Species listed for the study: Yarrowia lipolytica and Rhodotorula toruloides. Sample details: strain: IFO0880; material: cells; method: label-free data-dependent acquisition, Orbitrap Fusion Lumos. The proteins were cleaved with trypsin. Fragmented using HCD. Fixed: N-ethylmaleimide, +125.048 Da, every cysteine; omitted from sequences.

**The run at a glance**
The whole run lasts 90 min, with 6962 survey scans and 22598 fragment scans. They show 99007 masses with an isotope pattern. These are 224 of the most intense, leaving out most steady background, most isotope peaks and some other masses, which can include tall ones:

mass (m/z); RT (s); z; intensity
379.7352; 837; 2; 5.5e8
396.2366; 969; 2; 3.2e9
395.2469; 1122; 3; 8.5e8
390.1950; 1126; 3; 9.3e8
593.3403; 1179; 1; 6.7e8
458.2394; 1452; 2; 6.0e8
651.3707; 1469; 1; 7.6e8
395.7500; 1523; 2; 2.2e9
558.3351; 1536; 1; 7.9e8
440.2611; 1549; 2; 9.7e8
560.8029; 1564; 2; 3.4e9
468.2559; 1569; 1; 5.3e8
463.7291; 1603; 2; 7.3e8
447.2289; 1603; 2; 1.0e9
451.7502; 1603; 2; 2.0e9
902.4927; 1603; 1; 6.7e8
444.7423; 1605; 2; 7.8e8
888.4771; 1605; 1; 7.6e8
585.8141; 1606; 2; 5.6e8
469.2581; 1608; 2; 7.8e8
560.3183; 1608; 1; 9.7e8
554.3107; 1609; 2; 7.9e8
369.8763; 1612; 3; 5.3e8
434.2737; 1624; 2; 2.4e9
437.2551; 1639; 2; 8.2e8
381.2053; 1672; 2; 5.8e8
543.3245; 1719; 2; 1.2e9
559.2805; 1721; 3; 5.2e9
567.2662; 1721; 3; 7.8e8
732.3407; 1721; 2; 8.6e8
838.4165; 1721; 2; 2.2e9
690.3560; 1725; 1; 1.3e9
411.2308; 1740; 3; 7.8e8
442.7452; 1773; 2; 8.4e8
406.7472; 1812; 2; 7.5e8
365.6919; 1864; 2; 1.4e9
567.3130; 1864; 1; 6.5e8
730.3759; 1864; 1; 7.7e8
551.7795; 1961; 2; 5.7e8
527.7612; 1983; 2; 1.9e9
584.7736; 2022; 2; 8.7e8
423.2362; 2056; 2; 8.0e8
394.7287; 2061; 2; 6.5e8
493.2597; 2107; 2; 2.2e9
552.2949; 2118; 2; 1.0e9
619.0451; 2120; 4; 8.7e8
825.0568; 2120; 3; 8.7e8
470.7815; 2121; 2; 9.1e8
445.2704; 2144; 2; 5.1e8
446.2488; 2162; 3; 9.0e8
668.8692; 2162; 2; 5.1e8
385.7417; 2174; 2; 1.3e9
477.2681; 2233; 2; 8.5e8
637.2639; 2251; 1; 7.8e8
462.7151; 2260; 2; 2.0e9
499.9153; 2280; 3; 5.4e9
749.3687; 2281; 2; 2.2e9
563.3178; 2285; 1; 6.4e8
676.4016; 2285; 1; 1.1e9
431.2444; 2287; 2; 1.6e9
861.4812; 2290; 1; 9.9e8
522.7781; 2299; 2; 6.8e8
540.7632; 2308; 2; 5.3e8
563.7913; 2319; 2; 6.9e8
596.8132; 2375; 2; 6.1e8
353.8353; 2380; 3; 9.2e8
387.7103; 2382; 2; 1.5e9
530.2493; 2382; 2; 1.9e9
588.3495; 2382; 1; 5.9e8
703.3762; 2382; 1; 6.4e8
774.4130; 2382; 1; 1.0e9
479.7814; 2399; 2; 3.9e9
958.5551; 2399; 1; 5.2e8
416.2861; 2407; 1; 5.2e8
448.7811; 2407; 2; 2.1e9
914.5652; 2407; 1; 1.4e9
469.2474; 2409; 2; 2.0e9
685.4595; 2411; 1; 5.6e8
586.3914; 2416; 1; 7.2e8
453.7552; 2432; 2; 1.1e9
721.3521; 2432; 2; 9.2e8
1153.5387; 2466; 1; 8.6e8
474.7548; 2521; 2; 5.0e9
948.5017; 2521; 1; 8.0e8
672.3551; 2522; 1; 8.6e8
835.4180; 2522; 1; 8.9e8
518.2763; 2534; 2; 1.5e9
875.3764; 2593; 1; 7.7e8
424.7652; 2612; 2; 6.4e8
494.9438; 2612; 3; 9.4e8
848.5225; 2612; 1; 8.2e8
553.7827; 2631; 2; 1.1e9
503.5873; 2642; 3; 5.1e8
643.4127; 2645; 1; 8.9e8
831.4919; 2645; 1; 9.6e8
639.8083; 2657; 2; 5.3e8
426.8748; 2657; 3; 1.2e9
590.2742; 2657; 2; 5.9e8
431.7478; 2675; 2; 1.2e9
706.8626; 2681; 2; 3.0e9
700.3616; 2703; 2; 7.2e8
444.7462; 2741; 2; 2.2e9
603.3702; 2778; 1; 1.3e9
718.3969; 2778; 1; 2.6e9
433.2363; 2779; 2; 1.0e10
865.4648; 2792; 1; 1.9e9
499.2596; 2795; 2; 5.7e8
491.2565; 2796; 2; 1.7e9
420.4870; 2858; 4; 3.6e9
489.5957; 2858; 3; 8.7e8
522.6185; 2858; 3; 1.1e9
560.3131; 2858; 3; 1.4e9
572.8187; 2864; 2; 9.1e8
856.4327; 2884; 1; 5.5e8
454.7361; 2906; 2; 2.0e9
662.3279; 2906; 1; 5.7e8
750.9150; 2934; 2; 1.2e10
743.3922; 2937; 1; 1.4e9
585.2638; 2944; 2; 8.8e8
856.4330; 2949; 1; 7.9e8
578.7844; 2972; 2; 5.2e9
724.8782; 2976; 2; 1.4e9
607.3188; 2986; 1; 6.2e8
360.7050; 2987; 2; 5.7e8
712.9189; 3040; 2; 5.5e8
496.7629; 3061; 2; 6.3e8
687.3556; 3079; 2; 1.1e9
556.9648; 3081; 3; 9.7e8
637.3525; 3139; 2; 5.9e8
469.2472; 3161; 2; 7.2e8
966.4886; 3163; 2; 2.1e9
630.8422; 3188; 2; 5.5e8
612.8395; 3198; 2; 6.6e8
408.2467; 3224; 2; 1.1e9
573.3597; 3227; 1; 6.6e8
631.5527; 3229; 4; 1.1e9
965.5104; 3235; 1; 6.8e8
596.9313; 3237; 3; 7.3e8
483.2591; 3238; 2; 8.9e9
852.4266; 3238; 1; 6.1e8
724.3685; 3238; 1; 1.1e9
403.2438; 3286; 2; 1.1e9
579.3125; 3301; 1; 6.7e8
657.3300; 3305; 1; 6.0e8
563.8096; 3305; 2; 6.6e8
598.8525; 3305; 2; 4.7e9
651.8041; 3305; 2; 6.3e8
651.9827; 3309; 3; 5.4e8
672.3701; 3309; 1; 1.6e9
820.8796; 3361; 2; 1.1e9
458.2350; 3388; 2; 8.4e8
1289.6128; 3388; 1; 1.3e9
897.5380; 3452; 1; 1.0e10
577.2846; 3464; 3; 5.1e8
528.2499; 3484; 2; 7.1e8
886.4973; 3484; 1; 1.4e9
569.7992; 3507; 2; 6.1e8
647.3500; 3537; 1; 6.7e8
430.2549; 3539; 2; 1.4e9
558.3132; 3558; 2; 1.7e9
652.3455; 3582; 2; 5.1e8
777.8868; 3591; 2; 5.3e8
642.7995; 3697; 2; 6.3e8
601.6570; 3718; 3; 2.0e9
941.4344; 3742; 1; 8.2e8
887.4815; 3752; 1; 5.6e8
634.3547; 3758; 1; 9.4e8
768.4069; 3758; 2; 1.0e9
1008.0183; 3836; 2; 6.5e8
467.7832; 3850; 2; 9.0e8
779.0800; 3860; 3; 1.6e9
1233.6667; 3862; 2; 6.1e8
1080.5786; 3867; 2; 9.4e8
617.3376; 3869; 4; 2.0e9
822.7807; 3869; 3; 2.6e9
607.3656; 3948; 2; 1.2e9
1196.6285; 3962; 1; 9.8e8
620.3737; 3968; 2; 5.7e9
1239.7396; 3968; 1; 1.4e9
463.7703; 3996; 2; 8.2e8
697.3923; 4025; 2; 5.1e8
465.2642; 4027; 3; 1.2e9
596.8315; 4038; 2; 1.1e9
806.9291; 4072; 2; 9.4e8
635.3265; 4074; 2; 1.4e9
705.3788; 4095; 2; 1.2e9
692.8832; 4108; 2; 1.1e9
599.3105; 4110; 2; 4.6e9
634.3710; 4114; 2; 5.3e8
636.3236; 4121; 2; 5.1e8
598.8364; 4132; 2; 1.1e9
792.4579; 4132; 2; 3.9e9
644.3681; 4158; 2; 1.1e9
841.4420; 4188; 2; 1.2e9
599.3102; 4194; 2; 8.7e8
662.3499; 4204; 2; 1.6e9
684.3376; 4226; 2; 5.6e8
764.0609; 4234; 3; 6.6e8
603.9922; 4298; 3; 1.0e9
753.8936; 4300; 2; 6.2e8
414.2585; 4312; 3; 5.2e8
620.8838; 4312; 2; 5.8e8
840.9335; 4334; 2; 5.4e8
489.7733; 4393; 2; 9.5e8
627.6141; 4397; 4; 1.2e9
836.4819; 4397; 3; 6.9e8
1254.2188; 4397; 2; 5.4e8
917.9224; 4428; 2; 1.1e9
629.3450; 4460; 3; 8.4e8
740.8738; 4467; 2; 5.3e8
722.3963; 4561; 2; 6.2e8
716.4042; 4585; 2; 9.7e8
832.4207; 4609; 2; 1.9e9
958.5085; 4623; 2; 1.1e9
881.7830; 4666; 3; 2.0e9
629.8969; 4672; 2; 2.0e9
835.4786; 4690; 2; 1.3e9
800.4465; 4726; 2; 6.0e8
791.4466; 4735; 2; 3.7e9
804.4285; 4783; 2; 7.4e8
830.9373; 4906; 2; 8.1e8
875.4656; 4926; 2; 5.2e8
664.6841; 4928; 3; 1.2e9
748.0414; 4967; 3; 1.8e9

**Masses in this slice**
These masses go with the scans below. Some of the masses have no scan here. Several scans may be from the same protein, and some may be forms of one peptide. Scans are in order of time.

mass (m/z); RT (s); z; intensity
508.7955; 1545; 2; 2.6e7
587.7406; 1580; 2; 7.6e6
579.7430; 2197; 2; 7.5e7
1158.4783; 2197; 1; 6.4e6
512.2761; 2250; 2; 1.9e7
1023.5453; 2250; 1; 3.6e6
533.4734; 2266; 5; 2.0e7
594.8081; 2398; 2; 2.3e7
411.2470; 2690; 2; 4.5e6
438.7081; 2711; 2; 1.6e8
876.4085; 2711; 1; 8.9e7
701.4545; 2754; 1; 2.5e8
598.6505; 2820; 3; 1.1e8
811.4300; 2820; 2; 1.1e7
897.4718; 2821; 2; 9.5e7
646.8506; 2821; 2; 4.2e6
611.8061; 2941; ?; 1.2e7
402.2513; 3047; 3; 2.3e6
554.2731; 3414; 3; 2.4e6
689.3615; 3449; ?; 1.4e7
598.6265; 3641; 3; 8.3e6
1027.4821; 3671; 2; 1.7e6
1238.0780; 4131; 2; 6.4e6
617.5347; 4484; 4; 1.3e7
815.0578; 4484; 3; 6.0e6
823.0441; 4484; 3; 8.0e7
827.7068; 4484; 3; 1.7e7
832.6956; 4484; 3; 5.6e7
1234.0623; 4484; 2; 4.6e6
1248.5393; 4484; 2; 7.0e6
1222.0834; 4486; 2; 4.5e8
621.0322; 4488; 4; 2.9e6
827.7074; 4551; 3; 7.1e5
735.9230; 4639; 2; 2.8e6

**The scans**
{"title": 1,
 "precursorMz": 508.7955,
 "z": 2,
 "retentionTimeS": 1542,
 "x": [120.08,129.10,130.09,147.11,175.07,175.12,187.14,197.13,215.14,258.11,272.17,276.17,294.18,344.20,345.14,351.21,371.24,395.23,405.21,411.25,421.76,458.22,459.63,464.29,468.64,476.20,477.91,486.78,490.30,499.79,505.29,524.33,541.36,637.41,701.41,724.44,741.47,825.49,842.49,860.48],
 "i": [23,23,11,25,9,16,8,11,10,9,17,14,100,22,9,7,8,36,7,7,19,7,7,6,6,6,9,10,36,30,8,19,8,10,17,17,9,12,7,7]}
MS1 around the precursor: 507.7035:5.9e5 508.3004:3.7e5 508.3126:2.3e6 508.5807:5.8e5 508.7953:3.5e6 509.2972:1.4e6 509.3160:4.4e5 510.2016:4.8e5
Fragment assignments: b2 (175.07), y1 (175.12), b3-18 (258.11), y2 (272.17), b4-18 (345.14), y6^2 (371.24), y3-17 (411.25), y7^2 (421.76), b5-18 (458.22), p-18^2 (499.79), y4-17 (524.33), y4 (541.36), y5-17 (637.41), y6-17 (724.44), y6 (741.47), y7-17 (825.49)
Top hit: SSTSILRPR
Confidence: 99%
From: Uncharacterized protein (AAT19DRAFT_15105, A0A2T0A694)

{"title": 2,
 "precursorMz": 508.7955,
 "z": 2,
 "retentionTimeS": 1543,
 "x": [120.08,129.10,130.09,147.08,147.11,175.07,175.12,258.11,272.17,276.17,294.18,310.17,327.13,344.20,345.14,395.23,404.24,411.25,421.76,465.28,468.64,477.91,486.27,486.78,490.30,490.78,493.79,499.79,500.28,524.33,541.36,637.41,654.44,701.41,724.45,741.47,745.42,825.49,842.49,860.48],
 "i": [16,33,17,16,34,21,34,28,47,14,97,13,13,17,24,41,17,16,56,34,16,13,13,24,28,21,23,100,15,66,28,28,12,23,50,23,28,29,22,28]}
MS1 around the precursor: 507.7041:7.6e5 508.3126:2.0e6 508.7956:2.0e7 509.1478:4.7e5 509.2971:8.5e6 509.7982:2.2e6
The same precursor as scan 1 and at about the same time. Recurring here: that scan's b2, y1, y2, y4, y6 and y7^2.
Fragment assignments: a2 (147.08), b2 (175.07), y1 (175.12), b3-18 (258.11), y2 (272.17), b4-18 (345.14), y3-17 (411.25), y7^2 (421.76), y8^2 (465.28), p-18^2 (499.79), p-17^2 (500.28), y4-17 (524.33), y4 (541.36), y5-17 (637.41), y5 (654.44), y6-17 (724.45), y6 (741.47), b7 (745.42), y7-17 (825.49)
Top hit: SSTSILRPR
Confidence: 99%
From: Uncharacterized protein (AAT19DRAFT_15105, A0A2T0A694)

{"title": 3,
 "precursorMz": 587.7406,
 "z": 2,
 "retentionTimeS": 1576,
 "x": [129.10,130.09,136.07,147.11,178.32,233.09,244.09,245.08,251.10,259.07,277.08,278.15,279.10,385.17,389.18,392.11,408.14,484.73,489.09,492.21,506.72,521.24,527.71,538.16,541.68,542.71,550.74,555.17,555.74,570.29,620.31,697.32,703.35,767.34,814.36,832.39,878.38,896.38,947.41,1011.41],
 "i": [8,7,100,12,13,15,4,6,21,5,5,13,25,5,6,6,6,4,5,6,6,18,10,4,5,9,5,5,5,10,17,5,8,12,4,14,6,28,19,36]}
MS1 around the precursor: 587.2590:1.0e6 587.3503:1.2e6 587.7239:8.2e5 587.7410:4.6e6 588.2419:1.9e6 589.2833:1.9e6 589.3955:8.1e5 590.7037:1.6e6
Fragment assignments: y1-18 (129.10), y1-17 (130.09), Y immonium (136.07), y1 (147.11), int(NE) (244.09), int(DE) (245.08), a2 (251.10), int(EM(ox)-18) (259.07), int(EM(ox)) (277.08), y2 (278.15), b2 (279.10), y3-18 (389.18), b3 (408.14), y4 (521.24), p-64^2 (555.74), y5 (620.31), y6 (767.34), y7-64 (832.39), y7-18 (878.38), y7 (896.38), y8-64 (947.41), y8 (1011.41)
Top hit: YDEM(ox)VNEMK
Confidence: 99%
From: RHTO0S04e00562g1_1 (RHTO0S_04e00562g, A0A061AWI4)

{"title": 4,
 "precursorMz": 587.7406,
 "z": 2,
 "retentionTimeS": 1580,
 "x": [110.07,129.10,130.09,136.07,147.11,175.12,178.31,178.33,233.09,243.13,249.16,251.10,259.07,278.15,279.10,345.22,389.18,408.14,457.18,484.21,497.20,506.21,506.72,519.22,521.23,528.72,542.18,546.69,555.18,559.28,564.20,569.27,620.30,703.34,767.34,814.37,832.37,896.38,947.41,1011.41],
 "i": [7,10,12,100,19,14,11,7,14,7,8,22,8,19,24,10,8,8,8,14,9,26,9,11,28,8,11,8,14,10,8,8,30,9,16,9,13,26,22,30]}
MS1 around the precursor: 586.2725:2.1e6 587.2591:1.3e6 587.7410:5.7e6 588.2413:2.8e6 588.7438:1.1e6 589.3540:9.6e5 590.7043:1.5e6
Same precursor as scan 3 and at about the same time. The peaks in common include scan 3's b3, y1, y2, y4, y5, y6, y7 and y8.
Fragment assignments: y1-18 (129.10), y1-17 (130.09), Y immonium (136.07), y1 (147.11), a2 (251.10), y2 (278.15), b2 (279.10), y3-18 (389.18), b3 (408.14), y8-18^2 (497.20), y8^2 (506.21), y4 (521.23), b4 (555.18), y5 (620.30), y6 (767.34), y7 (896.38), y8-64 (947.41), y8 (1011.41)
Top hit: YDEM(ox)VNEMK
Confidence: 99%
From: RHTO0S04e00562g1_1 (RHTO0S_04e00562g, A0A061AWI4)

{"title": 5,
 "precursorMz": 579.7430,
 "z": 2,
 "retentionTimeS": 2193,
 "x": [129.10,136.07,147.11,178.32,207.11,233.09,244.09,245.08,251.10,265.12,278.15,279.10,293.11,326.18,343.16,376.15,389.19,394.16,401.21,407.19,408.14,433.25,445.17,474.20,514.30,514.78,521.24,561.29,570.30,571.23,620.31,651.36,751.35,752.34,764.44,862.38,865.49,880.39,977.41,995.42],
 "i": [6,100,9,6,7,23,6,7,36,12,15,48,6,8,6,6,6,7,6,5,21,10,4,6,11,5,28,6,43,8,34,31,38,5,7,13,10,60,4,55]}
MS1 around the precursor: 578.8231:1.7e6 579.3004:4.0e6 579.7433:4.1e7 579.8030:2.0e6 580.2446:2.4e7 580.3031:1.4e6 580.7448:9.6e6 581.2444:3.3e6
Relative to scan 3, this peptide measures about 16.00 Da lighter. Shared peaks include that scan's b2, b3, y1, y2, y4 and y5. Shifted by that mass: scan 3's y6 to 751.35, y7 to 880.39, y8 to 995.42.
Fragment assignments: y1-18 (129.10), Y immonium (136.07), y1 (147.11), int(NE) (244.09), int(DE) (245.08), a2 (251.10), y2 (278.15), b2 (279.10), int(VNE) (343.16), y3-18 (389.19), y3 (407.19), b3 (408.14), int(EMVN) (474.20), y4 (521.24), p-17^2 (571.23), y5 (620.31), y6 (751.35), y7-18 (862.38), y7 (880.39), y8-18 (977.41), y8 (995.42)
Top hit: YDEMVNEMK
Confidence: 99%
From: RHTO0S04e00562g1_1 (RHTO0S_04e00562g, A0A061AWI4)

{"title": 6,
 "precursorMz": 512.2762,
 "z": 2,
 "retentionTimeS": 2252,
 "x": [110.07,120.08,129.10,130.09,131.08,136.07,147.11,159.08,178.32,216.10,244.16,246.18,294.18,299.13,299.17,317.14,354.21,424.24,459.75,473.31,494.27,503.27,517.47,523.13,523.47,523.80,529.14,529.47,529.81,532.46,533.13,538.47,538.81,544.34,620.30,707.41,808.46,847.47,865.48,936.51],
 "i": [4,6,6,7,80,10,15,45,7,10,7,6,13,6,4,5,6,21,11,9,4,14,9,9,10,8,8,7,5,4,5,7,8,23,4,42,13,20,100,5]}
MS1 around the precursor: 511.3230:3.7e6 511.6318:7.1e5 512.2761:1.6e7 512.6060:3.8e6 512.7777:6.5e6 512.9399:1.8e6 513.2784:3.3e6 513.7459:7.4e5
Fragment assignments: y1-18 (129.10), y1-17 (130.09), a2 (131.08), Y immonium (136.07), y1 (147.11), b2 (159.08), b3 (216.10), y2 (246.18), b4-18 (299.13), int(ANL) (299.17), b4 (317.14), y6^2 (354.21), y8-18^2 (424.24), y9-18^2 (459.75), y4 (473.31), p-18^2 (503.27), y5 (544.34), y6 (707.41), y7 (808.46), y8-18 (847.47), y8 (865.48), y9 (936.51)
Top hit: SAGTYANLVK
Confidence: 99%
From: RHTO0S02e05600g1_1 (RHTO0S_02e05600g, A0A061AHT5)

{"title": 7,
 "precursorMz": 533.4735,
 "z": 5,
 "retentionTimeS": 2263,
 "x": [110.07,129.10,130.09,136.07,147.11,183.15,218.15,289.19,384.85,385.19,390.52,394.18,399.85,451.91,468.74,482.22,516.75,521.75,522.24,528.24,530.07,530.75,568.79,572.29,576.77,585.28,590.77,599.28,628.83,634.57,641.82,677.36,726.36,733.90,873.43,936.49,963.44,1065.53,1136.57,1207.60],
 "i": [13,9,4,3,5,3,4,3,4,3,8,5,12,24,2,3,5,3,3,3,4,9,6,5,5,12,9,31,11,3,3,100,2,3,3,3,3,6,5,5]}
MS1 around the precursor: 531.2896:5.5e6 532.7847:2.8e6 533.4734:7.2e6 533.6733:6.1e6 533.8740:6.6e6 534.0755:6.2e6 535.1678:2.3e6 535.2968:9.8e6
Fragment assignments: H immonium (110.07), y1-18 (129.10), y1-17 (130.09), Y immonium (136.07), y1 (147.11), y2 (218.15), y3 (289.19), b10^3 (399.85), y13^3 (451.91), b8^2 (482.22), b9-18^2 (521.75), b9-17^2 (522.24), p-17^5 (530.07), b9^2 (530.75), y11^2 (572.29), b10-17^2 (590.77), b10^2 (599.28), y12^2 (628.83), y13^2 (677.36), y20^3 (726.36), y14^2 (733.90), y9 (873.43), b8 (963.44)
Top hit: KDDKPESYPHIPLNRPGTAEEAAK
Confidence: 90%
From: 3-oxoacyl-[acyl-carrier-protein] reductase (AAT19DRAFT_10551, A0A2S9ZZ46)

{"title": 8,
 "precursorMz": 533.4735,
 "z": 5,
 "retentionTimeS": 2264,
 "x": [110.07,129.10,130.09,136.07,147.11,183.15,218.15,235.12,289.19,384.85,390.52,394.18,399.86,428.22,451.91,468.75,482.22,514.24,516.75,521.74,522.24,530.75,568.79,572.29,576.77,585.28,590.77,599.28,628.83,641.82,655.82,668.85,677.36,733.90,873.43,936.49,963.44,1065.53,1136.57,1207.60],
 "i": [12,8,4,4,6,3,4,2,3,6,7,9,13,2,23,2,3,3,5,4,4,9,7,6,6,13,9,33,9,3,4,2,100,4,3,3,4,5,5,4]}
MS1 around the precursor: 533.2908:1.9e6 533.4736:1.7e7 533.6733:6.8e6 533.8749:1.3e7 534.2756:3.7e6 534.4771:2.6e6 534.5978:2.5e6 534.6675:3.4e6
Same precursor as scan 7 and at about the same time. Shared peaks include scan 7's y2, y3, y9, y11^2, y12^2, y13^2, y13^3 and y14^2.
Fragment assignments: H immonium (110.07), y1-18 (129.10), y1-17 (130.09), Y immonium (136.07), y1 (147.11), y2 (218.15), int(PH) (235.12), y3 (289.19), b10^3 (399.86), y13^3 (451.91), b8^2 (482.22), b9-18^2 (521.74), b9-17^2 (522.24), b9^2 (530.75), y11^2 (572.29), b10-17^2 (590.77), b10^2 (599.28), y12^2 (628.83), b11^2 (655.82), y13-17^2 (668.85), y13^2 (677.36), y14^2 (733.90), y9 (873.43), b8 (963.44)
Top hit: KDDKPESYPHIPLNRPGTAEEAAK
Confidence: 90%
From: 3-oxoacyl-[acyl-carrier-protein] reductase (AAT19DRAFT_10551, A0A2S9ZZ46)

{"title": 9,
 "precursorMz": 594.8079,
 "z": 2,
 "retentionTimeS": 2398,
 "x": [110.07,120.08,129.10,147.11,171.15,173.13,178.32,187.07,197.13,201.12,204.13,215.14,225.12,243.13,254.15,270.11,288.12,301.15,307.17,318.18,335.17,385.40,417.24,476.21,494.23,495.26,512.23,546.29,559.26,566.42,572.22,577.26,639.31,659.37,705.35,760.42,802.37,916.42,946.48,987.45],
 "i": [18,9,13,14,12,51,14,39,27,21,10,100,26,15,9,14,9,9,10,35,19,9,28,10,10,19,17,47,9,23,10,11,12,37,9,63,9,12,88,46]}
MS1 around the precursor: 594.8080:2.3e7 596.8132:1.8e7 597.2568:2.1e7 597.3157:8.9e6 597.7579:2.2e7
Fragment assignments: y1-18 (129.10), y1 (147.11), int(GE) (187.07), y2 (204.13), a2 (215.14), b2-18 (225.12), b2 (243.13), int(GET-18) (270.11), int(GET) (288.12), y3-17 (301.15), y3 (318.18), y4 (417.24), b5-18 (512.23), y5 (546.29), y6 (659.37), y7 (760.42), y9 (946.48)
Top hit: ELGETIEVNGK
Confidence: 99%
From: 3-oxoacyl-[acyl-carrier-protein] reductase (AAT19DRAFT_10551, A0A2S9ZZ46)

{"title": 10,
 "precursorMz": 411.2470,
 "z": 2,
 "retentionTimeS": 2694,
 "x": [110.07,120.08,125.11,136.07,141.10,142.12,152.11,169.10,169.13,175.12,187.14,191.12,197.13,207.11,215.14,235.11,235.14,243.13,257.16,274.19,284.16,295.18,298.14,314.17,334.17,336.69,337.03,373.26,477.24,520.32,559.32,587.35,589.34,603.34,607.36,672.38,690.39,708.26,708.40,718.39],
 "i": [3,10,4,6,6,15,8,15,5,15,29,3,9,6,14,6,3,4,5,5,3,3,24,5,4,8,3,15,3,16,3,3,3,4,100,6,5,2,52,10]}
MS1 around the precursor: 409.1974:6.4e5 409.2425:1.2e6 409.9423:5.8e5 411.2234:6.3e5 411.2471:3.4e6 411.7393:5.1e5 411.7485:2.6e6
Fragment assignments: F immonium (120.08), y1 (175.12), a2 (187.14), b2-18 (197.13), int(SF-28) (207.11), b2 (215.14), int(SF) (235.11), y2-17 (257.16), y2 (274.19), b3-18 (284.16), y5-18^2 (295.18), int(SFV) (334.17), y3 (373.26), y4 (520.32), y5-18 (589.34), y5 (607.36), y6-18 (690.39), y6 (708.40)
Top hit: LTSFVVR
Confidence: 99%
From: Proteophosphoglycan ppg4 (AAT19DRAFT_10590, A0A2S9ZZ68)

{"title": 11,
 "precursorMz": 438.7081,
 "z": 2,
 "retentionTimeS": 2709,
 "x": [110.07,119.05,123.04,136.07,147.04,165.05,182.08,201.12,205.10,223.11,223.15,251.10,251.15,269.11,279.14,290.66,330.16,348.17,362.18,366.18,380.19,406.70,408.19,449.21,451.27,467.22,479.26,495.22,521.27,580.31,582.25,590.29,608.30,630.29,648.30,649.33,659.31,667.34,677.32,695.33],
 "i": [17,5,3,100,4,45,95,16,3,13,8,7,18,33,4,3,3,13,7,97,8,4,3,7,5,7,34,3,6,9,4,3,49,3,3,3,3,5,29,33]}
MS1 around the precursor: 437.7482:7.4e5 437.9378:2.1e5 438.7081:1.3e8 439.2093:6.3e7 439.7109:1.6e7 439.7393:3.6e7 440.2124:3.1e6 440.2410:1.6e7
Fragment assignments: H immonium (110.07), Y immonium (136.07), y1 (182.08), a2 (201.12), int(IH-28) (223.15), y2-18 (251.10), int(IH) (251.15), y2 (269.11), int(HIE-18) (362.18), b3 (366.18), int(HIE) (380.19), a4 (451.27), int(HIES) (467.22), b4 (479.26), a5 (580.31), b5-18 (590.29), b5 (608.30), y5-18 (630.29), y5 (648.30), a6 (667.34), b6-18 (677.32), b6 (695.33)
Top hit: DIHIESY
Confidence: 98%
From: RHTO0S02e05600g1_1 (RHTO0S_02e05600g, A0A061AHT5)

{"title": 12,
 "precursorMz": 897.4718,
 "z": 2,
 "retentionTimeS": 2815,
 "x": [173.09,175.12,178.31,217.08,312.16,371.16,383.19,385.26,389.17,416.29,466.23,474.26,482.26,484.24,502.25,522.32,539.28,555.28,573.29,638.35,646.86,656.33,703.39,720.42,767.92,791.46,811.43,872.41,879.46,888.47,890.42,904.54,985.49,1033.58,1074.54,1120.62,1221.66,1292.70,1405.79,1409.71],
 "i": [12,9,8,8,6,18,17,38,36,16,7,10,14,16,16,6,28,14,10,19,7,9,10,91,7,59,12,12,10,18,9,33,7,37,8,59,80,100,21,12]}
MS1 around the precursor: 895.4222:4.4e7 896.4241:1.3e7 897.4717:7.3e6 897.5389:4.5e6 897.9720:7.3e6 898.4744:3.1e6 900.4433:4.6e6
Fragment assignments: b2 (173.09), y1 (175.12), int(SE) (217.08), b4-18 (371.16), y3 (385.26), b4 (389.17), a5 (474.26), b5-18 (484.24), b5 (502.25), y4 (522.32), b6-18 (555.28), b6 (573.29), y12-17^2 (638.35), y12^2 (646.86), b7-18 (656.33), y13^2 (703.39), y6 (720.42), y14^2 (767.92), y7 (791.46), y15^2 (811.43), b9-18 (872.41), p-18^2 (888.47), b9 (890.42), y8 (904.54), b10-18 (985.49), y9 (1033.58), b11 (1074.54), y10 (1120.62), y11 (1221.66), y12 (1292.70), y13 (1405.79), b14 (1409.71)
Top hit: TASEIATSELAPTHPIR
Confidence: 99%
From: RHTO0S04e00562g1_1 (RHTO0S_04e00562g, A0A061AWI4)

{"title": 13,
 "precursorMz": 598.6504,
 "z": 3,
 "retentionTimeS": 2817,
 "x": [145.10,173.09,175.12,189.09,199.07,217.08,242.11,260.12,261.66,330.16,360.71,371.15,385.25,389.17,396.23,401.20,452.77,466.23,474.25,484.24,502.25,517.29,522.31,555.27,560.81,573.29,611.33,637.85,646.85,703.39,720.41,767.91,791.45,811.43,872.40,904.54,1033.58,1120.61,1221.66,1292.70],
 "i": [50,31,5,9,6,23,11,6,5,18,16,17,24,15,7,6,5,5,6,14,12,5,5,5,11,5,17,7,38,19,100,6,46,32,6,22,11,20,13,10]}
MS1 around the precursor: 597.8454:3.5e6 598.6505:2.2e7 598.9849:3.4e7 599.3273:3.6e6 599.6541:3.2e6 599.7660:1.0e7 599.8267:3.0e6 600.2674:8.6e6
The same neutral mass as scan 12, in a different charge state and at about the same time. Recurring here: scan 12's y9, y10, y11, y12, y12^2, y13^2, y14^2 and y15^2.
Fragment assignments: a2 (145.10), b2 (173.09), y1 (175.12), int(TS) (189.09), int(SE-18) (199.07), int(SE) (217.08), b3-18 (242.11), b3 (260.12), y4^2 (261.66), int(SEI) (330.16), y6^2 (360.71), b4-18 (371.15), y3 (385.25), b4 (389.17), y7^2 (396.23), int(ASEI) (401.20), y8^2 (452.77), a5 (474.25), b5-18 (484.24), b5 (502.25), y9^2 (517.29), y4 (522.31), b6-18 (555.27), y10^2 (560.81), b6 (573.29), y11^2 (611.33), y12-18^2 (637.85), y12^2 (646.85), y13^2 (703.39), y6 (720.41), y14^2 (767.91), y7 (791.45), y15^2 (811.43), b9-18 (872.40), y8 (904.54), y9 (1033.58), y10 (1120.61), y11 (1221.66), y12 (1292.70)
Top hit: TASEIATSELAPTHPIR
Confidence: 99%
From: RHTO0S04e00562g1_1 (RHTO0S_04e00562g, A0A061AWI4)

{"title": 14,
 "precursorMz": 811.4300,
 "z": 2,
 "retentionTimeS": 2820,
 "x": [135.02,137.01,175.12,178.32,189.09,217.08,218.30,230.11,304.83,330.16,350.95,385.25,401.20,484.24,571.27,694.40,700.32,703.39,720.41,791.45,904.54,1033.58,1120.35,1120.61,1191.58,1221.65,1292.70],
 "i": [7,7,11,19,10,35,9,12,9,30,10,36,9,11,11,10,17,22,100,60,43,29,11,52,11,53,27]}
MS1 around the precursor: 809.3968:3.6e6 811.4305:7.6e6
Against scan 12, the neutral mass is about 172.08 Da lighter. The two peak together, so the shorter may have broken off the longer in the ion source. Recurring here: that scan's y6, y7, y8, y9, y10, y11, y12 and y13^2. Shifted by that mass: scan 12's b4 to 217.08 (b2 here), b5 to 330.16 (b3 here), b6 to 401.20 (b4 here).
Fragment assignments: y1 (175.12), a2 (189.09), b2 (217.08), b3 (330.16), y3 (385.25), b4 (401.20), b5-18 (484.24), b6-18 (571.27), b7-18 (700.32), y13^2 (703.39), y6 (720.41), y7 (791.45), y8 (904.54), y9 (1033.58), y10 (1120.61), y11 (1221.65), y12 (1292.70)
Top hit: SEIATSELAPTHPIR
Confidence: 99%
From: RHTO0S04e00562g1_1 (RHTO0S_04e00562g, A0A061AWI4)

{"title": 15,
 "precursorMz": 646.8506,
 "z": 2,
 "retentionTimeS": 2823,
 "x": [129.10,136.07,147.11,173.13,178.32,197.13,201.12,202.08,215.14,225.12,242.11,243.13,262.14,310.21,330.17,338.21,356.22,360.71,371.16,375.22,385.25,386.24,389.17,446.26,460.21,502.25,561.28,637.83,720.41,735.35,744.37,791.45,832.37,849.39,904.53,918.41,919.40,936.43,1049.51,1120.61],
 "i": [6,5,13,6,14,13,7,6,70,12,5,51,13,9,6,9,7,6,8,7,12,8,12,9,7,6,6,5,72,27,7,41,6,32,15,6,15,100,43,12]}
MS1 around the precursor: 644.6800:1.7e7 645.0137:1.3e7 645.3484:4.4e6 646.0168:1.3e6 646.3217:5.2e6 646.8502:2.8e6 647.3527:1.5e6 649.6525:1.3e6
Relative to scan 14, the neutral mass is about 329.16 Da lighter. The two peak together, so the shorter may have broken off the longer in the ion source. Shared peaks include that scan's y3, y6, y7, y8 and y10.
Fragment assignments: b3-18 (242.11), int(SEL) (330.17), y6^2 (360.71), b4-18 (371.16), y3 (385.25), b4 (389.17), b5 (502.25), y6 (720.41), y7 (791.45), y8 (904.53), y10 (1120.61)
Top hit: ATSELAPTHPIR
Confidence: 90%
From: RHTO0S04e00562g1_1 (RHTO0S_04e00562g, A0A061AWI4)

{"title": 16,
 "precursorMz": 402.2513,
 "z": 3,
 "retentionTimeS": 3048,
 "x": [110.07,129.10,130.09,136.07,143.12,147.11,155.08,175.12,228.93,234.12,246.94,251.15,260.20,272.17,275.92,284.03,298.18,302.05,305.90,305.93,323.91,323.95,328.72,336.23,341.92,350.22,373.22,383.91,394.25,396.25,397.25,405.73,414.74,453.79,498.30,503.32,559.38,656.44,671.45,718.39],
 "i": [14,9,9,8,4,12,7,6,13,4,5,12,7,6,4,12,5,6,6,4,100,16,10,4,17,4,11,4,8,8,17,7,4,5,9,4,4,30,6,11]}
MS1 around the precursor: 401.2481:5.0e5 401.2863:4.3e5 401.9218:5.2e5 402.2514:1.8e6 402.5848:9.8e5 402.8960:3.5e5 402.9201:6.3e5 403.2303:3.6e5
Fragment assignments: H immonium (110.07), y1-18 (129.10), y1-17 (130.09), y1 (147.11), y2 (260.20), int(PSL) (298.18), y6^2 (328.72), int(VLH) (350.22), b4-18 (394.25), p-18^3 (396.25), y7^2 (397.25), b8-18^2 (414.74), y8^2 (453.79), y9^2 (503.32), y5 (559.38), y6 (656.44)
Top hit: QAVLHPSLVLK
Confidence: 99%
From: BY PROTMAP: gi|472582699|gb|EMS20377.1| DNA repair protein rad5 [Rhodosporidium toruloides NP11] gi|647398979|emb|CDR43343.1| RHTO0S08e00232g1_1 [Rhodosporidium toruloides] (FGENESH: predicted gene_5.262, A0A0K3CI20)

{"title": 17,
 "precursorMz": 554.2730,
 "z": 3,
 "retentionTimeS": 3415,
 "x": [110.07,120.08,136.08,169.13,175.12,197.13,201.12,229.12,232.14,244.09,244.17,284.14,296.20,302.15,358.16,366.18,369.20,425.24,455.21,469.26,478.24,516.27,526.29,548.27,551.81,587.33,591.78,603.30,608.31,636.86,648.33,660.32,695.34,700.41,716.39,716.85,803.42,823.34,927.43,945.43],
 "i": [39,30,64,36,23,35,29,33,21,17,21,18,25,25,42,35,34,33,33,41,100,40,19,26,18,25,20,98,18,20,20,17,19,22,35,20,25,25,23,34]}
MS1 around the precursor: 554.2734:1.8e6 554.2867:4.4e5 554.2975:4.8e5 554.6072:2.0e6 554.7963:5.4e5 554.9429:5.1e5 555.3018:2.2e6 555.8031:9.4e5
Compared with scan 11, the neutral mass is about 784.40 Da heavier. Shared peaks include scan 11's b3, b5 and b6.
Fragment assignments: H immonium (110.07), F immonium (120.08), Y immonium (136.08), y1 (175.12), a2 (201.12), b2 (229.12), y2 (232.14), y5^2 (302.15), b3 (366.18), y3 (369.20), y12^3 (478.24), y4 (516.27), p-18^3 (548.27), y10^2 (591.78), y5 (603.30), b5 (608.31), y11^2 (648.33), b6 (695.34), y6 (716.39), y12^2 (716.85), y7 (803.42), b8-18 (927.43), b8 (945.43)
Top hit: DIHIESYSLSFHGR
Confidence: 99%
From: RHTO0S02e05600g1_1 (RHTO0S_02e05600g, A0A061AHT5)

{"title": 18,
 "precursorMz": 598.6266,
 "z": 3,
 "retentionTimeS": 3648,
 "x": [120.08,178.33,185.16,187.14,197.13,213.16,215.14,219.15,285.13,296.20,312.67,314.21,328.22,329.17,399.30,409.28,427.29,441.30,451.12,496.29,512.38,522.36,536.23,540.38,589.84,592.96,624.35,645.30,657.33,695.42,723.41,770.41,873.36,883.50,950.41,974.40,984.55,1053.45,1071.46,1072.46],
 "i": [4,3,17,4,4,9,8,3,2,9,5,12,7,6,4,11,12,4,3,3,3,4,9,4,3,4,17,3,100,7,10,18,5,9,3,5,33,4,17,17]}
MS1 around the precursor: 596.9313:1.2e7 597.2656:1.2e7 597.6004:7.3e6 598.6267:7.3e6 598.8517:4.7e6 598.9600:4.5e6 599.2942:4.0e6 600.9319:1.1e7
Fragment assignments: b5^2 (312.67), b4 (496.29), y7^2 (536.23), b5 (624.35), y4 (645.30), a6 (695.42), b6 (723.41), y5 (873.36), y6 (974.40), y7-18 (1053.45), y7 (1071.46), y7 13C (1072.46)
Top hit: IRPEQVPTCELCR
Confidence: 99%
From: Proteophosphoglycan ppg4 (AAT19DRAFT_10590, A0A2S9ZZ68)

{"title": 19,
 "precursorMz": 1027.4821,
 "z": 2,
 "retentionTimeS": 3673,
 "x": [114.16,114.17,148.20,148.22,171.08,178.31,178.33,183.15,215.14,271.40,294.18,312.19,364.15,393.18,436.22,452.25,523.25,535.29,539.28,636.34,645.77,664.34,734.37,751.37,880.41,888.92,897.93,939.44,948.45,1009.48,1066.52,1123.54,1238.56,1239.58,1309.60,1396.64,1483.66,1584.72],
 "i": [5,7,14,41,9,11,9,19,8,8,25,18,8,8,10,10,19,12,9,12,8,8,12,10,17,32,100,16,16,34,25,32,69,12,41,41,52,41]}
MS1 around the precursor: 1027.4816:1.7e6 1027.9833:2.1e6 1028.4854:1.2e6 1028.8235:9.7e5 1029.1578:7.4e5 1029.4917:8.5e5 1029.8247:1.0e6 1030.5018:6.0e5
Fragment assignments: int(TPL-18) (294.18), int(TPL) (312.19), y4 (436.22), b5-18 (452.25), y5 (523.25), y6 (636.34), y7 (751.37), y8 (880.41), y18-18^2 (888.92), y18^2 (897.93), y19-18^2 (939.44), y19^2 (948.45), y10 (1066.52), y11 (1123.54), y12 (1238.56), y13 (1309.60), y14 (1396.64), y15 (1483.66), y16 (1584.72)
Top hit: ASTPLTSSAN(deam)GSVEDLSSMAK
Confidence: 99%
From: RHTO0S02e05600g1_1 (RHTO0S_02e05600g, A0A061AHT5)

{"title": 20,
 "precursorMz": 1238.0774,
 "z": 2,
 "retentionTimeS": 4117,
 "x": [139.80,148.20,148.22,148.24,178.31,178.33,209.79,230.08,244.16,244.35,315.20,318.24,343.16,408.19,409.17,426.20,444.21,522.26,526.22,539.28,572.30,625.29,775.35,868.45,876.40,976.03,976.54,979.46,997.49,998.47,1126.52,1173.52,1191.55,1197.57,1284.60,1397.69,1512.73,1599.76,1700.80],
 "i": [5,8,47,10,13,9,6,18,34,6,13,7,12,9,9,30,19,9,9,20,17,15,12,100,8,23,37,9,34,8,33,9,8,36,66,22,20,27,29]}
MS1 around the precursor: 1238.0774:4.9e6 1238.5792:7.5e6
Fragment assignments: b2 (230.08), y2 (244.16), y3 (315.20), b3 (343.16), b4-18 (426.20), b4 (444.21), b5-18 (539.28), y5 (572.30), b6 (775.35), y8 (868.45), b7 (876.40), y9 (997.49), y10 (1126.52), b10 (1191.55), y11 (1197.57), y12 (1284.60), y13 (1397.69), y14 (1512.73), y15 (1599.76), y16 (1700.80)
Top hit: DNLTLW(diox)TSDLSAEEPAQQEAPK
Confidence: 90%
From: RHTO0S04e00562g1_1 (RHTO0S_04e00562g, A0A061AWI4)

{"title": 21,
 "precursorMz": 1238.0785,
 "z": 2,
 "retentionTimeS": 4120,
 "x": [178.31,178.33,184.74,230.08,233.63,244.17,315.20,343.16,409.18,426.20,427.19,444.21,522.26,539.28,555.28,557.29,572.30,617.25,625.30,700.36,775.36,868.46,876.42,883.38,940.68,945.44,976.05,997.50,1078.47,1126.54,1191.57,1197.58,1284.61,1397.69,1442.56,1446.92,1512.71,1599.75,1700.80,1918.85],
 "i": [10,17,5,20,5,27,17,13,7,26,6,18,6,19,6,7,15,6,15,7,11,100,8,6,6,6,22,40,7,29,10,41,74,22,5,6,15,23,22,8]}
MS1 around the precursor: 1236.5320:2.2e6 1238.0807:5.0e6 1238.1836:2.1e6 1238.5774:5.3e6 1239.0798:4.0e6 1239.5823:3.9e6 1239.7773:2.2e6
The same precursor as scan 20 and at about the same time. Recurring here: that scan's y9, y10, y11, y12, y13, y14, y15 and y16.
Fragment assignments: b2 (230.08), y2 (244.17), y3 (315.20), b3 (343.16), b4-18 (426.20), b4-17 (427.19), b4 (444.21), b5-18 (539.28), y5-17 (555.28), b5 (557.29), y5 (572.30), int(PAQQEA) (625.30), y6 (700.36), b6 (775.36), y8 (868.46), b7 (876.42), b8-18 (945.44), y9 (997.50), b9 (1078.47), y10 (1126.54), b10 (1191.57), y11 (1197.58), y12 (1284.61), y13 (1397.69), y14 (1512.71), y15 (1599.75), y16 (1700.80), y17 (1918.85)
Top hit: DNLTLW(diox)TSDLSAEEPAQQEAPK
Confidence: 90%
From: RHTO0S04e00562g1_1 (RHTO0S_04e00562g, A0A061AWI4)

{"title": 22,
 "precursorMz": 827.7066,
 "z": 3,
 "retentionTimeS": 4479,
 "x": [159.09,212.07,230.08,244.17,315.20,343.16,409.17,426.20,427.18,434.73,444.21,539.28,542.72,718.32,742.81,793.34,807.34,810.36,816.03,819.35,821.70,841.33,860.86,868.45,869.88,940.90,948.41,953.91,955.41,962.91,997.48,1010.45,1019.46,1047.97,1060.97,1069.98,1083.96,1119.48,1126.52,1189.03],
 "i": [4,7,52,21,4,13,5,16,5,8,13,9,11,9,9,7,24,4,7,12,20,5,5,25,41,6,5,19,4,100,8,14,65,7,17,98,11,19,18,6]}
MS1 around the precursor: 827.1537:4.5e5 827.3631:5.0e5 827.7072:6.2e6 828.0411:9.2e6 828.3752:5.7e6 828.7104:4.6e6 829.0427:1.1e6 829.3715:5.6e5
Relative to scan 21, the neutral mass is about 5.96 Da heavier. Recurring here: that scan's b2, b3, b4, y2, y3 and y8.
Fragment assignments: W immonium (159.09), b2-18 (212.07), b2 (230.08), y2 (244.17), y3 (315.20), b3 (343.16), b4-18 (426.20), b4-17 (427.18), y8^2 (434.73), b4 (444.21), b5-18 (539.28), y15^2 (819.35), p-18^3 (821.70), y16-18^2 (860.86), y8 (868.45), y16^2 (869.88), y17-18^2 (953.91), y17^2 (962.91), y18-18^2 (1010.45), y18^2 (1019.46), y19-18^2 (1060.97), y19^2 (1069.98)
Top hit: DNLTLWTSDLSAEEPAQQEAPK + a calcium ion in place of two protons (+37.947 Da) (site open)
Confidence: 90%
From: RHTO0S04e00562g1_1 (RHTO0S_04e00562g, A0A061AWI4)

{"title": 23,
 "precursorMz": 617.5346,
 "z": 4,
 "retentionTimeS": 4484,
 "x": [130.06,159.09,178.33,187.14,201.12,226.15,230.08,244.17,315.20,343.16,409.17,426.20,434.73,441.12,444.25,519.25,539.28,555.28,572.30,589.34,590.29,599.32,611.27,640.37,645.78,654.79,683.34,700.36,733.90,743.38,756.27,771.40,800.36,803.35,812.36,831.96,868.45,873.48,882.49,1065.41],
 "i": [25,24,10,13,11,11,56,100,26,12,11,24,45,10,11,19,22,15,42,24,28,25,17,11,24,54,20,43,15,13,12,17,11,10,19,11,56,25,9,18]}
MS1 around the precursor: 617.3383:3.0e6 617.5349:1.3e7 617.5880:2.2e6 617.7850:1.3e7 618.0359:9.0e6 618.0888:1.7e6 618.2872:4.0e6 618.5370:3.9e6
Compared with scan 20, the neutral mass is about 8.03 Da lighter. The peaks in common include that scan's b2, b3, y2, y3, y5 and y8.
Fragment assignments: W immonium (159.09), int(LS) (201.12), y2-18 (226.15), b2 (230.08), y2 (244.17), y3 (315.20), b3 (343.16), b4-18 (426.20), y8^2 (434.73), int(SAE(al)E) (441.12), y4 (444.25), b5-18 (539.28), y5-17 (555.28), y5 (572.30), y11^2 (611.27), y12-18^2 (645.78), y12^2 (654.79), y6-17 (683.34), y6 (700.36), b6 (743.38), y7 (771.40), y15-18^2 (803.35), y15^2 (812.36), y8 (868.45)
Top hit: DNLTLWTSDLSAEEPAQQEAPK + an aluminium ion in place of three protons (+23.958 Da) (site open)
Confidence: 90%
From: RHTO0S04e00562g1_1 (RHTO0S_04e00562g, A0A061AWI4)

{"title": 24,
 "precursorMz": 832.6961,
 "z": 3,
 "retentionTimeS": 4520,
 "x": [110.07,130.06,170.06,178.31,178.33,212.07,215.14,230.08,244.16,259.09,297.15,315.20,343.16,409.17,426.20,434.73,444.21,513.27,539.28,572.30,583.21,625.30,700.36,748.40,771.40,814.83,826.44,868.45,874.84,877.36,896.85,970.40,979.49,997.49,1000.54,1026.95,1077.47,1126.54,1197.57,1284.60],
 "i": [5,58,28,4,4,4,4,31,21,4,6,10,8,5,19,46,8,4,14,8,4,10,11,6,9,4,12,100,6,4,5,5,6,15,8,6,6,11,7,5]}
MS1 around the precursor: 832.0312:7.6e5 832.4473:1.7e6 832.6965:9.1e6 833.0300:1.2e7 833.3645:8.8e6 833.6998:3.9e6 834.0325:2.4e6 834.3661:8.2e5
Compared with scan 22, the neutral mass is about 14.97 Da heavier. Shared peaks include that scan's b2, b3, b4, y2, y3, y8 and y8^2. Shifted by that mass, divided by the ion's charge: that scan's y16^2 to 877.36, y17^2 to 970.40, y18^2 to 1026.95, y19^2 to 1077.47.
Fragment assignments: b2-18 (212.07), int(LT) (215.14), b2 (230.08), y2 (244.16), int(EE) (259.09), int(PAQ) (297.15), y3 (315.20), b3 (343.16), b4-18 (426.20), y8^2 (434.73), b4 (444.21), b5-18 (539.28), y5 (572.30), int(PAQQEA) (625.30), y6 (700.36), y7 (771.40), y8 (868.45), y16^2 (877.36), y17^2 (970.40), y9-18 (979.49), y9 (997.49), y18^2 (1026.95), y19^2 (1077.47), y10 (1126.54), y11 (1197.57), y12 (1284.60)
Top hit: DNLTLWTSDLSAEEPAQQEAPK + an iron(III) ion in place of three protons (+52.911 Da) (site open)
Confidence: 90%
From: RHTO0S04e00562g1_1 (RHTO0S_04e00562g, A0A061AWI4)

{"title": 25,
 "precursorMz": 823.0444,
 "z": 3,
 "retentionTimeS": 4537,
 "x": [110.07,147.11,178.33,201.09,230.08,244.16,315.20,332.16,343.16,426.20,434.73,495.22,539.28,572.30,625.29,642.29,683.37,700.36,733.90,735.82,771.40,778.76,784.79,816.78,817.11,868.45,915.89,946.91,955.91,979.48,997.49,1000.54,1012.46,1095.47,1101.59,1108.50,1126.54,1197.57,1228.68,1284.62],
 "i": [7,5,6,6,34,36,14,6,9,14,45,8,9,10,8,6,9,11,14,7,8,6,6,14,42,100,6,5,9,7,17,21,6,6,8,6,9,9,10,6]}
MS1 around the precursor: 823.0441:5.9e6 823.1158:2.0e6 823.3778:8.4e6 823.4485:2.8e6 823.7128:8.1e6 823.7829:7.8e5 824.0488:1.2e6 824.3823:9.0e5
The same neutral mass as scan 23, at another charge. A modification may sit on another residue here, which would move the fragments between the two sites. The peaks in common include that scan's b3, y2, y3, y5, y6, y7, y8 and y8^2.
Fragment assignments: y1 (147.11), int(AE) (201.09), b2 (230.08), y2 (244.16), y3 (315.20), b3 (343.16), b4-18 (426.20), y8^2 (434.73), b5-18 (539.28), y5 (572.30), int(PAQQEA) (625.29), y6 (700.36), y7 (771.40), y8 (868.45), y17-18^2 (946.91), y17^2 (955.91), y9-18 (979.48), y9 (997.49), y18^2 (1012.46), y10 (1126.54), y11 (1197.57), y12 (1284.62)
Top hit: DNLTLWTSDLSAEEPAQQEAPK with an aluminium ion in place of three protons (+23.958 Da); the site is not settled
Confidence: 90%
From: RHTO0S04e00562g1_1 (RHTO0S_04e00562g, A0A061AWI4)

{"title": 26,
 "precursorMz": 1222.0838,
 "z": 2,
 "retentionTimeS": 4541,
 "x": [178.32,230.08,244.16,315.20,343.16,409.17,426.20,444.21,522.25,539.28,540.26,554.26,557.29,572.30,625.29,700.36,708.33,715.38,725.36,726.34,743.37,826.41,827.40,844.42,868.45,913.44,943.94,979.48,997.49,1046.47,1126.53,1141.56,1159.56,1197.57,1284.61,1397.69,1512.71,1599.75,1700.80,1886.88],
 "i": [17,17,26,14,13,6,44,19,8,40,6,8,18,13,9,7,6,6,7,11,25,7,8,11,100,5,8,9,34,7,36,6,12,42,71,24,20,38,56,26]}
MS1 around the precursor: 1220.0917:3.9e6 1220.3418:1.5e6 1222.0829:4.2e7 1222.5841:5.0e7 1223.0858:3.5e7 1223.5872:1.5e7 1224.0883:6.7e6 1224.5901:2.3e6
Compared with scan 23, this peptide measures about 23.96 Da lighter. Recurring here: scan 23's b2, b3, b6, y2, y3, y5, y6 and y8.
Fragment assignments: b2 (230.08), y2 (244.16), y3 (315.20), b3 (343.16), b4-18 (426.20), b4 (444.21), b5-18 (539.28), b5-17 (540.26), int(PAQQE) (554.26), b5 (557.29), y5 (572.30), int(PAQQEA) (625.29), y6 (700.36), a6 (715.38), b6-18 (725.36), b6-17 (726.34), b6 (743.37), b7-18 (826.41), b7 (844.42), y8 (868.45), b8-18 (913.44), y17^2 (943.94), y9-18 (979.48), y9 (997.49), b9 (1046.47), y10 (1126.53), b10-18 (1141.56), b10 (1159.56), y11 (1197.57), y12 (1284.61), y13 (1397.69), y14 (1512.71), y15 (1599.75), y16 (1700.80), y17 (1886.88)
Top hit: DNLTLWTSDLSAEEPAQQEAPK
Confidence: 99%
From: RHTO0S04e00562g1_1 (RHTO0S_04e00562g, A0A061AWI4)

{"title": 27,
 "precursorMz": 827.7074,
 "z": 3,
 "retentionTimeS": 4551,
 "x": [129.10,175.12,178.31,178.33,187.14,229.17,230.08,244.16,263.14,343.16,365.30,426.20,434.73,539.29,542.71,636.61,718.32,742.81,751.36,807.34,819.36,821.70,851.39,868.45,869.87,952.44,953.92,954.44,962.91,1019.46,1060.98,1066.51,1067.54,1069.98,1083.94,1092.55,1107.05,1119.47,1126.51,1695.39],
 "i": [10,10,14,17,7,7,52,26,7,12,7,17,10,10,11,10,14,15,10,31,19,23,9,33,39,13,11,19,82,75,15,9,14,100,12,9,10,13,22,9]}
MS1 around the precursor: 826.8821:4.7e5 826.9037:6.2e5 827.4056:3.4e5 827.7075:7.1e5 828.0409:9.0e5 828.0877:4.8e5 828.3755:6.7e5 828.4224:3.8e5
Fragment assignments: y1-18 (129.10), b2 (230.08), y2 (244.16), b3 (343.16), b4-18 (426.20), y8^2 (434.73), y13^2 (718.32), y15^2 (819.36), p-18^3 (821.70), y8 (868.45), y16^2 (869.87), y17^2 (962.91), y18^2 (1019.46), y19-18^2 (1060.98), y19^2 (1069.98), y20^2 (1126.51)
Top hit: DNLTLWTSDLSAEEPAQQEAPK plus a calcium ion in place of two protons (+37.947 Da), site not determined
Confidence: 40%
From: RHTO0S04e00562g1_1 (RHTO0S_04e00562g, A0A061AWI4), if the peptide is right

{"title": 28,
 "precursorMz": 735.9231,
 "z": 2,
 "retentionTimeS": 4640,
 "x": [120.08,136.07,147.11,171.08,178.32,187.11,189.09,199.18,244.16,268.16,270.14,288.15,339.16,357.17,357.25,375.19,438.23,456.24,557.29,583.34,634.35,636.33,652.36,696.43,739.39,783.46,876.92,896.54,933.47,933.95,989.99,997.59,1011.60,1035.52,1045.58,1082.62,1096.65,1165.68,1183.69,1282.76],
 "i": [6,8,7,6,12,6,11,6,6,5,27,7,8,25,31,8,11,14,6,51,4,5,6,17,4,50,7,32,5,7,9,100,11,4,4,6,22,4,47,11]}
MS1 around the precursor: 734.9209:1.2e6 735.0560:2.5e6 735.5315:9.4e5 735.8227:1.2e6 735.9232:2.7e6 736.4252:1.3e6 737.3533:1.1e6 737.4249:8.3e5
Fragment assignments: y1 (147.11), b2-18 (171.08), int(VS) (187.11), b2 (189.09), b3-18 (270.14), b3 (288.15), b4-18 (357.17), y3 (357.25), b4 (375.19), b5-18 (456.24), b6-18 (557.29), y5 (583.34), y6 (696.43), y7 (783.46), y8 (896.54), y9 (997.59), y10 (1096.65), y11-18 (1165.68), y11 (1183.69), y12 (1282.76)
Top hit: STVSVTLSLPEPLK
Confidence: 99%
From: Uncharacterized protein (FGENESH: predicted gene_3.506, A0A0K3C8W4)

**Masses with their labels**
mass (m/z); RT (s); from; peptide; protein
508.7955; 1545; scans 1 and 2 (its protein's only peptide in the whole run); SSTSILRPR; Uncharacterized protein (A0A2T0A694) (rests on one peptide)
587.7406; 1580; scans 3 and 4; YDEM(ox)VNEMK; RHTO0S04e00562g1_1 (A0A061AWI4)
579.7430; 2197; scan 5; YDEMVNEMK; RHTO0S04e00562g1_1 (A0A061AWI4)
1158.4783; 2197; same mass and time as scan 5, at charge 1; YDEMVNEMK; RHTO0S04e00562g1_1 (A0A061AWI4)
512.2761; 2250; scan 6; SAGTYANLVK; RHTO0S02e05600g1_1 (A0A061AHT5)
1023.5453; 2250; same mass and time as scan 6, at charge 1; SAGTYANLVK; RHTO0S02e05600g1_1 (A0A061AHT5)
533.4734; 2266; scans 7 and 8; KDDKPESYPHIPLNRPGTAEEAAK; 3-oxoacyl-[acyl-carrier-protein] reductase (A0A2S9ZZ46)
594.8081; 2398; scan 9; ELGETIEVNGK; 3-oxoacyl-[acyl-carrier-protein] reductase (A0A2S9ZZ46)
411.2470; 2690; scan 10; LTSFVVR; Proteophosphoglycan ppg4 (A0A2S9ZZ68)
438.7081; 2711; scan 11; DIHIESY; RHTO0S02e05600g1_1 (A0A061AHT5)
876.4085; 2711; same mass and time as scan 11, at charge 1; DIHIESY; RHTO0S02e05600g1_1 (A0A061AHT5)
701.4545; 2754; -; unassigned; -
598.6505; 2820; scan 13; TASEIATSELAPTHPIR; RHTO0S04e00562g1_1 (A0A061AWI4)
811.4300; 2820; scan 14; SEIATSELAPTHPIR; RHTO0S04e00562g1_1 (A0A061AWI4)
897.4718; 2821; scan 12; TASEIATSELAPTHPIR; RHTO0S04e00562g1_1 (A0A061AWI4)
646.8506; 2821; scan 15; ATSELAPTHPIR; RHTO0S04e00562g1_1 (A0A061AWI4)
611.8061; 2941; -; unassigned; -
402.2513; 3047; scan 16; QAVLHPSLVLK; BY PROTMAP: gi|472582699|gb|EMS20377.1| DNA repair protein rad5 [Rhodosporidium toruloides NP11] gi|647398979|emb|CDR43343.1| RHTO0S08e00232g1_1 [Rhodosporidium toruloides] (A0A0K3CI20)
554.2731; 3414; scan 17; DIHIESYSLSFHGR; RHTO0S02e05600g1_1 (A0A061AHT5)
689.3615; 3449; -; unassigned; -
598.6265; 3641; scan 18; IRPEQVPTCELCR; Proteophosphoglycan ppg4 (A0A2S9ZZ68)
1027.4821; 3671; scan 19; ASTPLTSSAN(deam)GSVEDLSSMAK; RHTO0S02e05600g1_1 (A0A061AHT5)
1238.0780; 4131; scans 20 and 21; DNLTLW(diox)TSDLSAEEPAQQEAPK; RHTO0S04e00562g1_1 (A0A061AWI4)
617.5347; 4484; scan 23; DNLTLWTSDLSAEEPAQQEAPK, carrying an aluminium ion in place of three protons (+23.958 Da) at an undetermined site; RHTO0S04e00562g1_1 (A0A061AWI4)
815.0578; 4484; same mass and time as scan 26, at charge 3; DNLTLWTSDLSAEEPAQQEAPK; RHTO0S04e00562g1_1 (A0A061AWI4)
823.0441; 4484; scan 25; DNLTLWTSDLSAEEPAQQEAPK, carrying an aluminium ion in place of three protons (+23.958 Da) at an undetermined site; RHTO0S04e00562g1_1 (A0A061AWI4)
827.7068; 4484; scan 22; DNLTLWTSDLSAEEPAQQEAPK with a calcium ion in place of two protons (+37.947 Da); the site is not settled; RHTO0S04e00562g1_1 (A0A061AWI4)
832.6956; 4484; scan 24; DNLTLWTSDLSAEEPAQQEAPK plus an iron(III) ion in place of three protons (+52.911 Da), site not determined; RHTO0S04e00562g1_1 (A0A061AWI4)
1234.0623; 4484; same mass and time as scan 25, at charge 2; DNLTLWTSDLSAEEPAQQEAPK and an aluminium ion in place of three protons (+23.958 Da), position not fixed by the fragments; RHTO0S04e00562g1_1 (A0A061AWI4)
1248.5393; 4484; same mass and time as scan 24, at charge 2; DNLTLWTSDLSAEEPAQQEAPK, carrying an iron(III) ion in place of three protons (+52.911 Da) at an undetermined site; RHTO0S04e00562g1_1 (A0A061AWI4)
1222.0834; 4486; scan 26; DNLTLWTSDLSAEEPAQQEAPK; RHTO0S04e00562g1_1 (A0A061AWI4)
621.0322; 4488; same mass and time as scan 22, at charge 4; DNLTLWTSDLSAEEPAQQEAPK, carrying a calcium ion in place of two protons (+37.947 Da) at an undetermined site; RHTO0S04e00562g1_1 (A0A061AWI4)
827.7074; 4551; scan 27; DNLTLWTSDLSAEEPAQQEAPK and a calcium ion in place of two protons (+37.947 Da), position not fixed by the fragments (only a guess); RHTO0S04e00562g1_1 (A0A061AWI4), if the peptide is right
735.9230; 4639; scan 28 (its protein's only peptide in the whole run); STVSVTLSLPEPLK; Uncharacterized protein (A0A0K3C8W4) (rests on one peptide)

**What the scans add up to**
- Scans 3, 4, 5, 12, 13, 14, 15, 20, 21, 22, 23, 24, 25 and 26: 5 peptides of RHTO0S04e00562g1_1 (RHTO0S_04e00562g, A0A061AWI4). These scans cover residues 25-33, 159-175 and 231-252 of its 266 residues. Scan 27 may belong here too.
- Scans 6, 11, 17 and 19: 4 peptides of RHTO0S02e05600g1_1 (RHTO0S_02e05600g, A0A061AHT5). These scans cover residues 38-58, 79-92 and 341-350 of its 629 residues.
- Scans 7, 8 and 9: 2 peptides of 3-oxoacyl-[acyl-carrier-protein] reductase (AAT19DRAFT_10551, A0A2S9ZZ46). These scans cover residues 225-235 and 248-271 of its 297 residues.
- Scans 10 and 18: 2 peptides of Proteophosphoglycan ppg4 (AAT19DRAFT_10590, A0A2S9ZZ68). These scans cover residues 645-651 and 1078-1090 of its 1158 residues.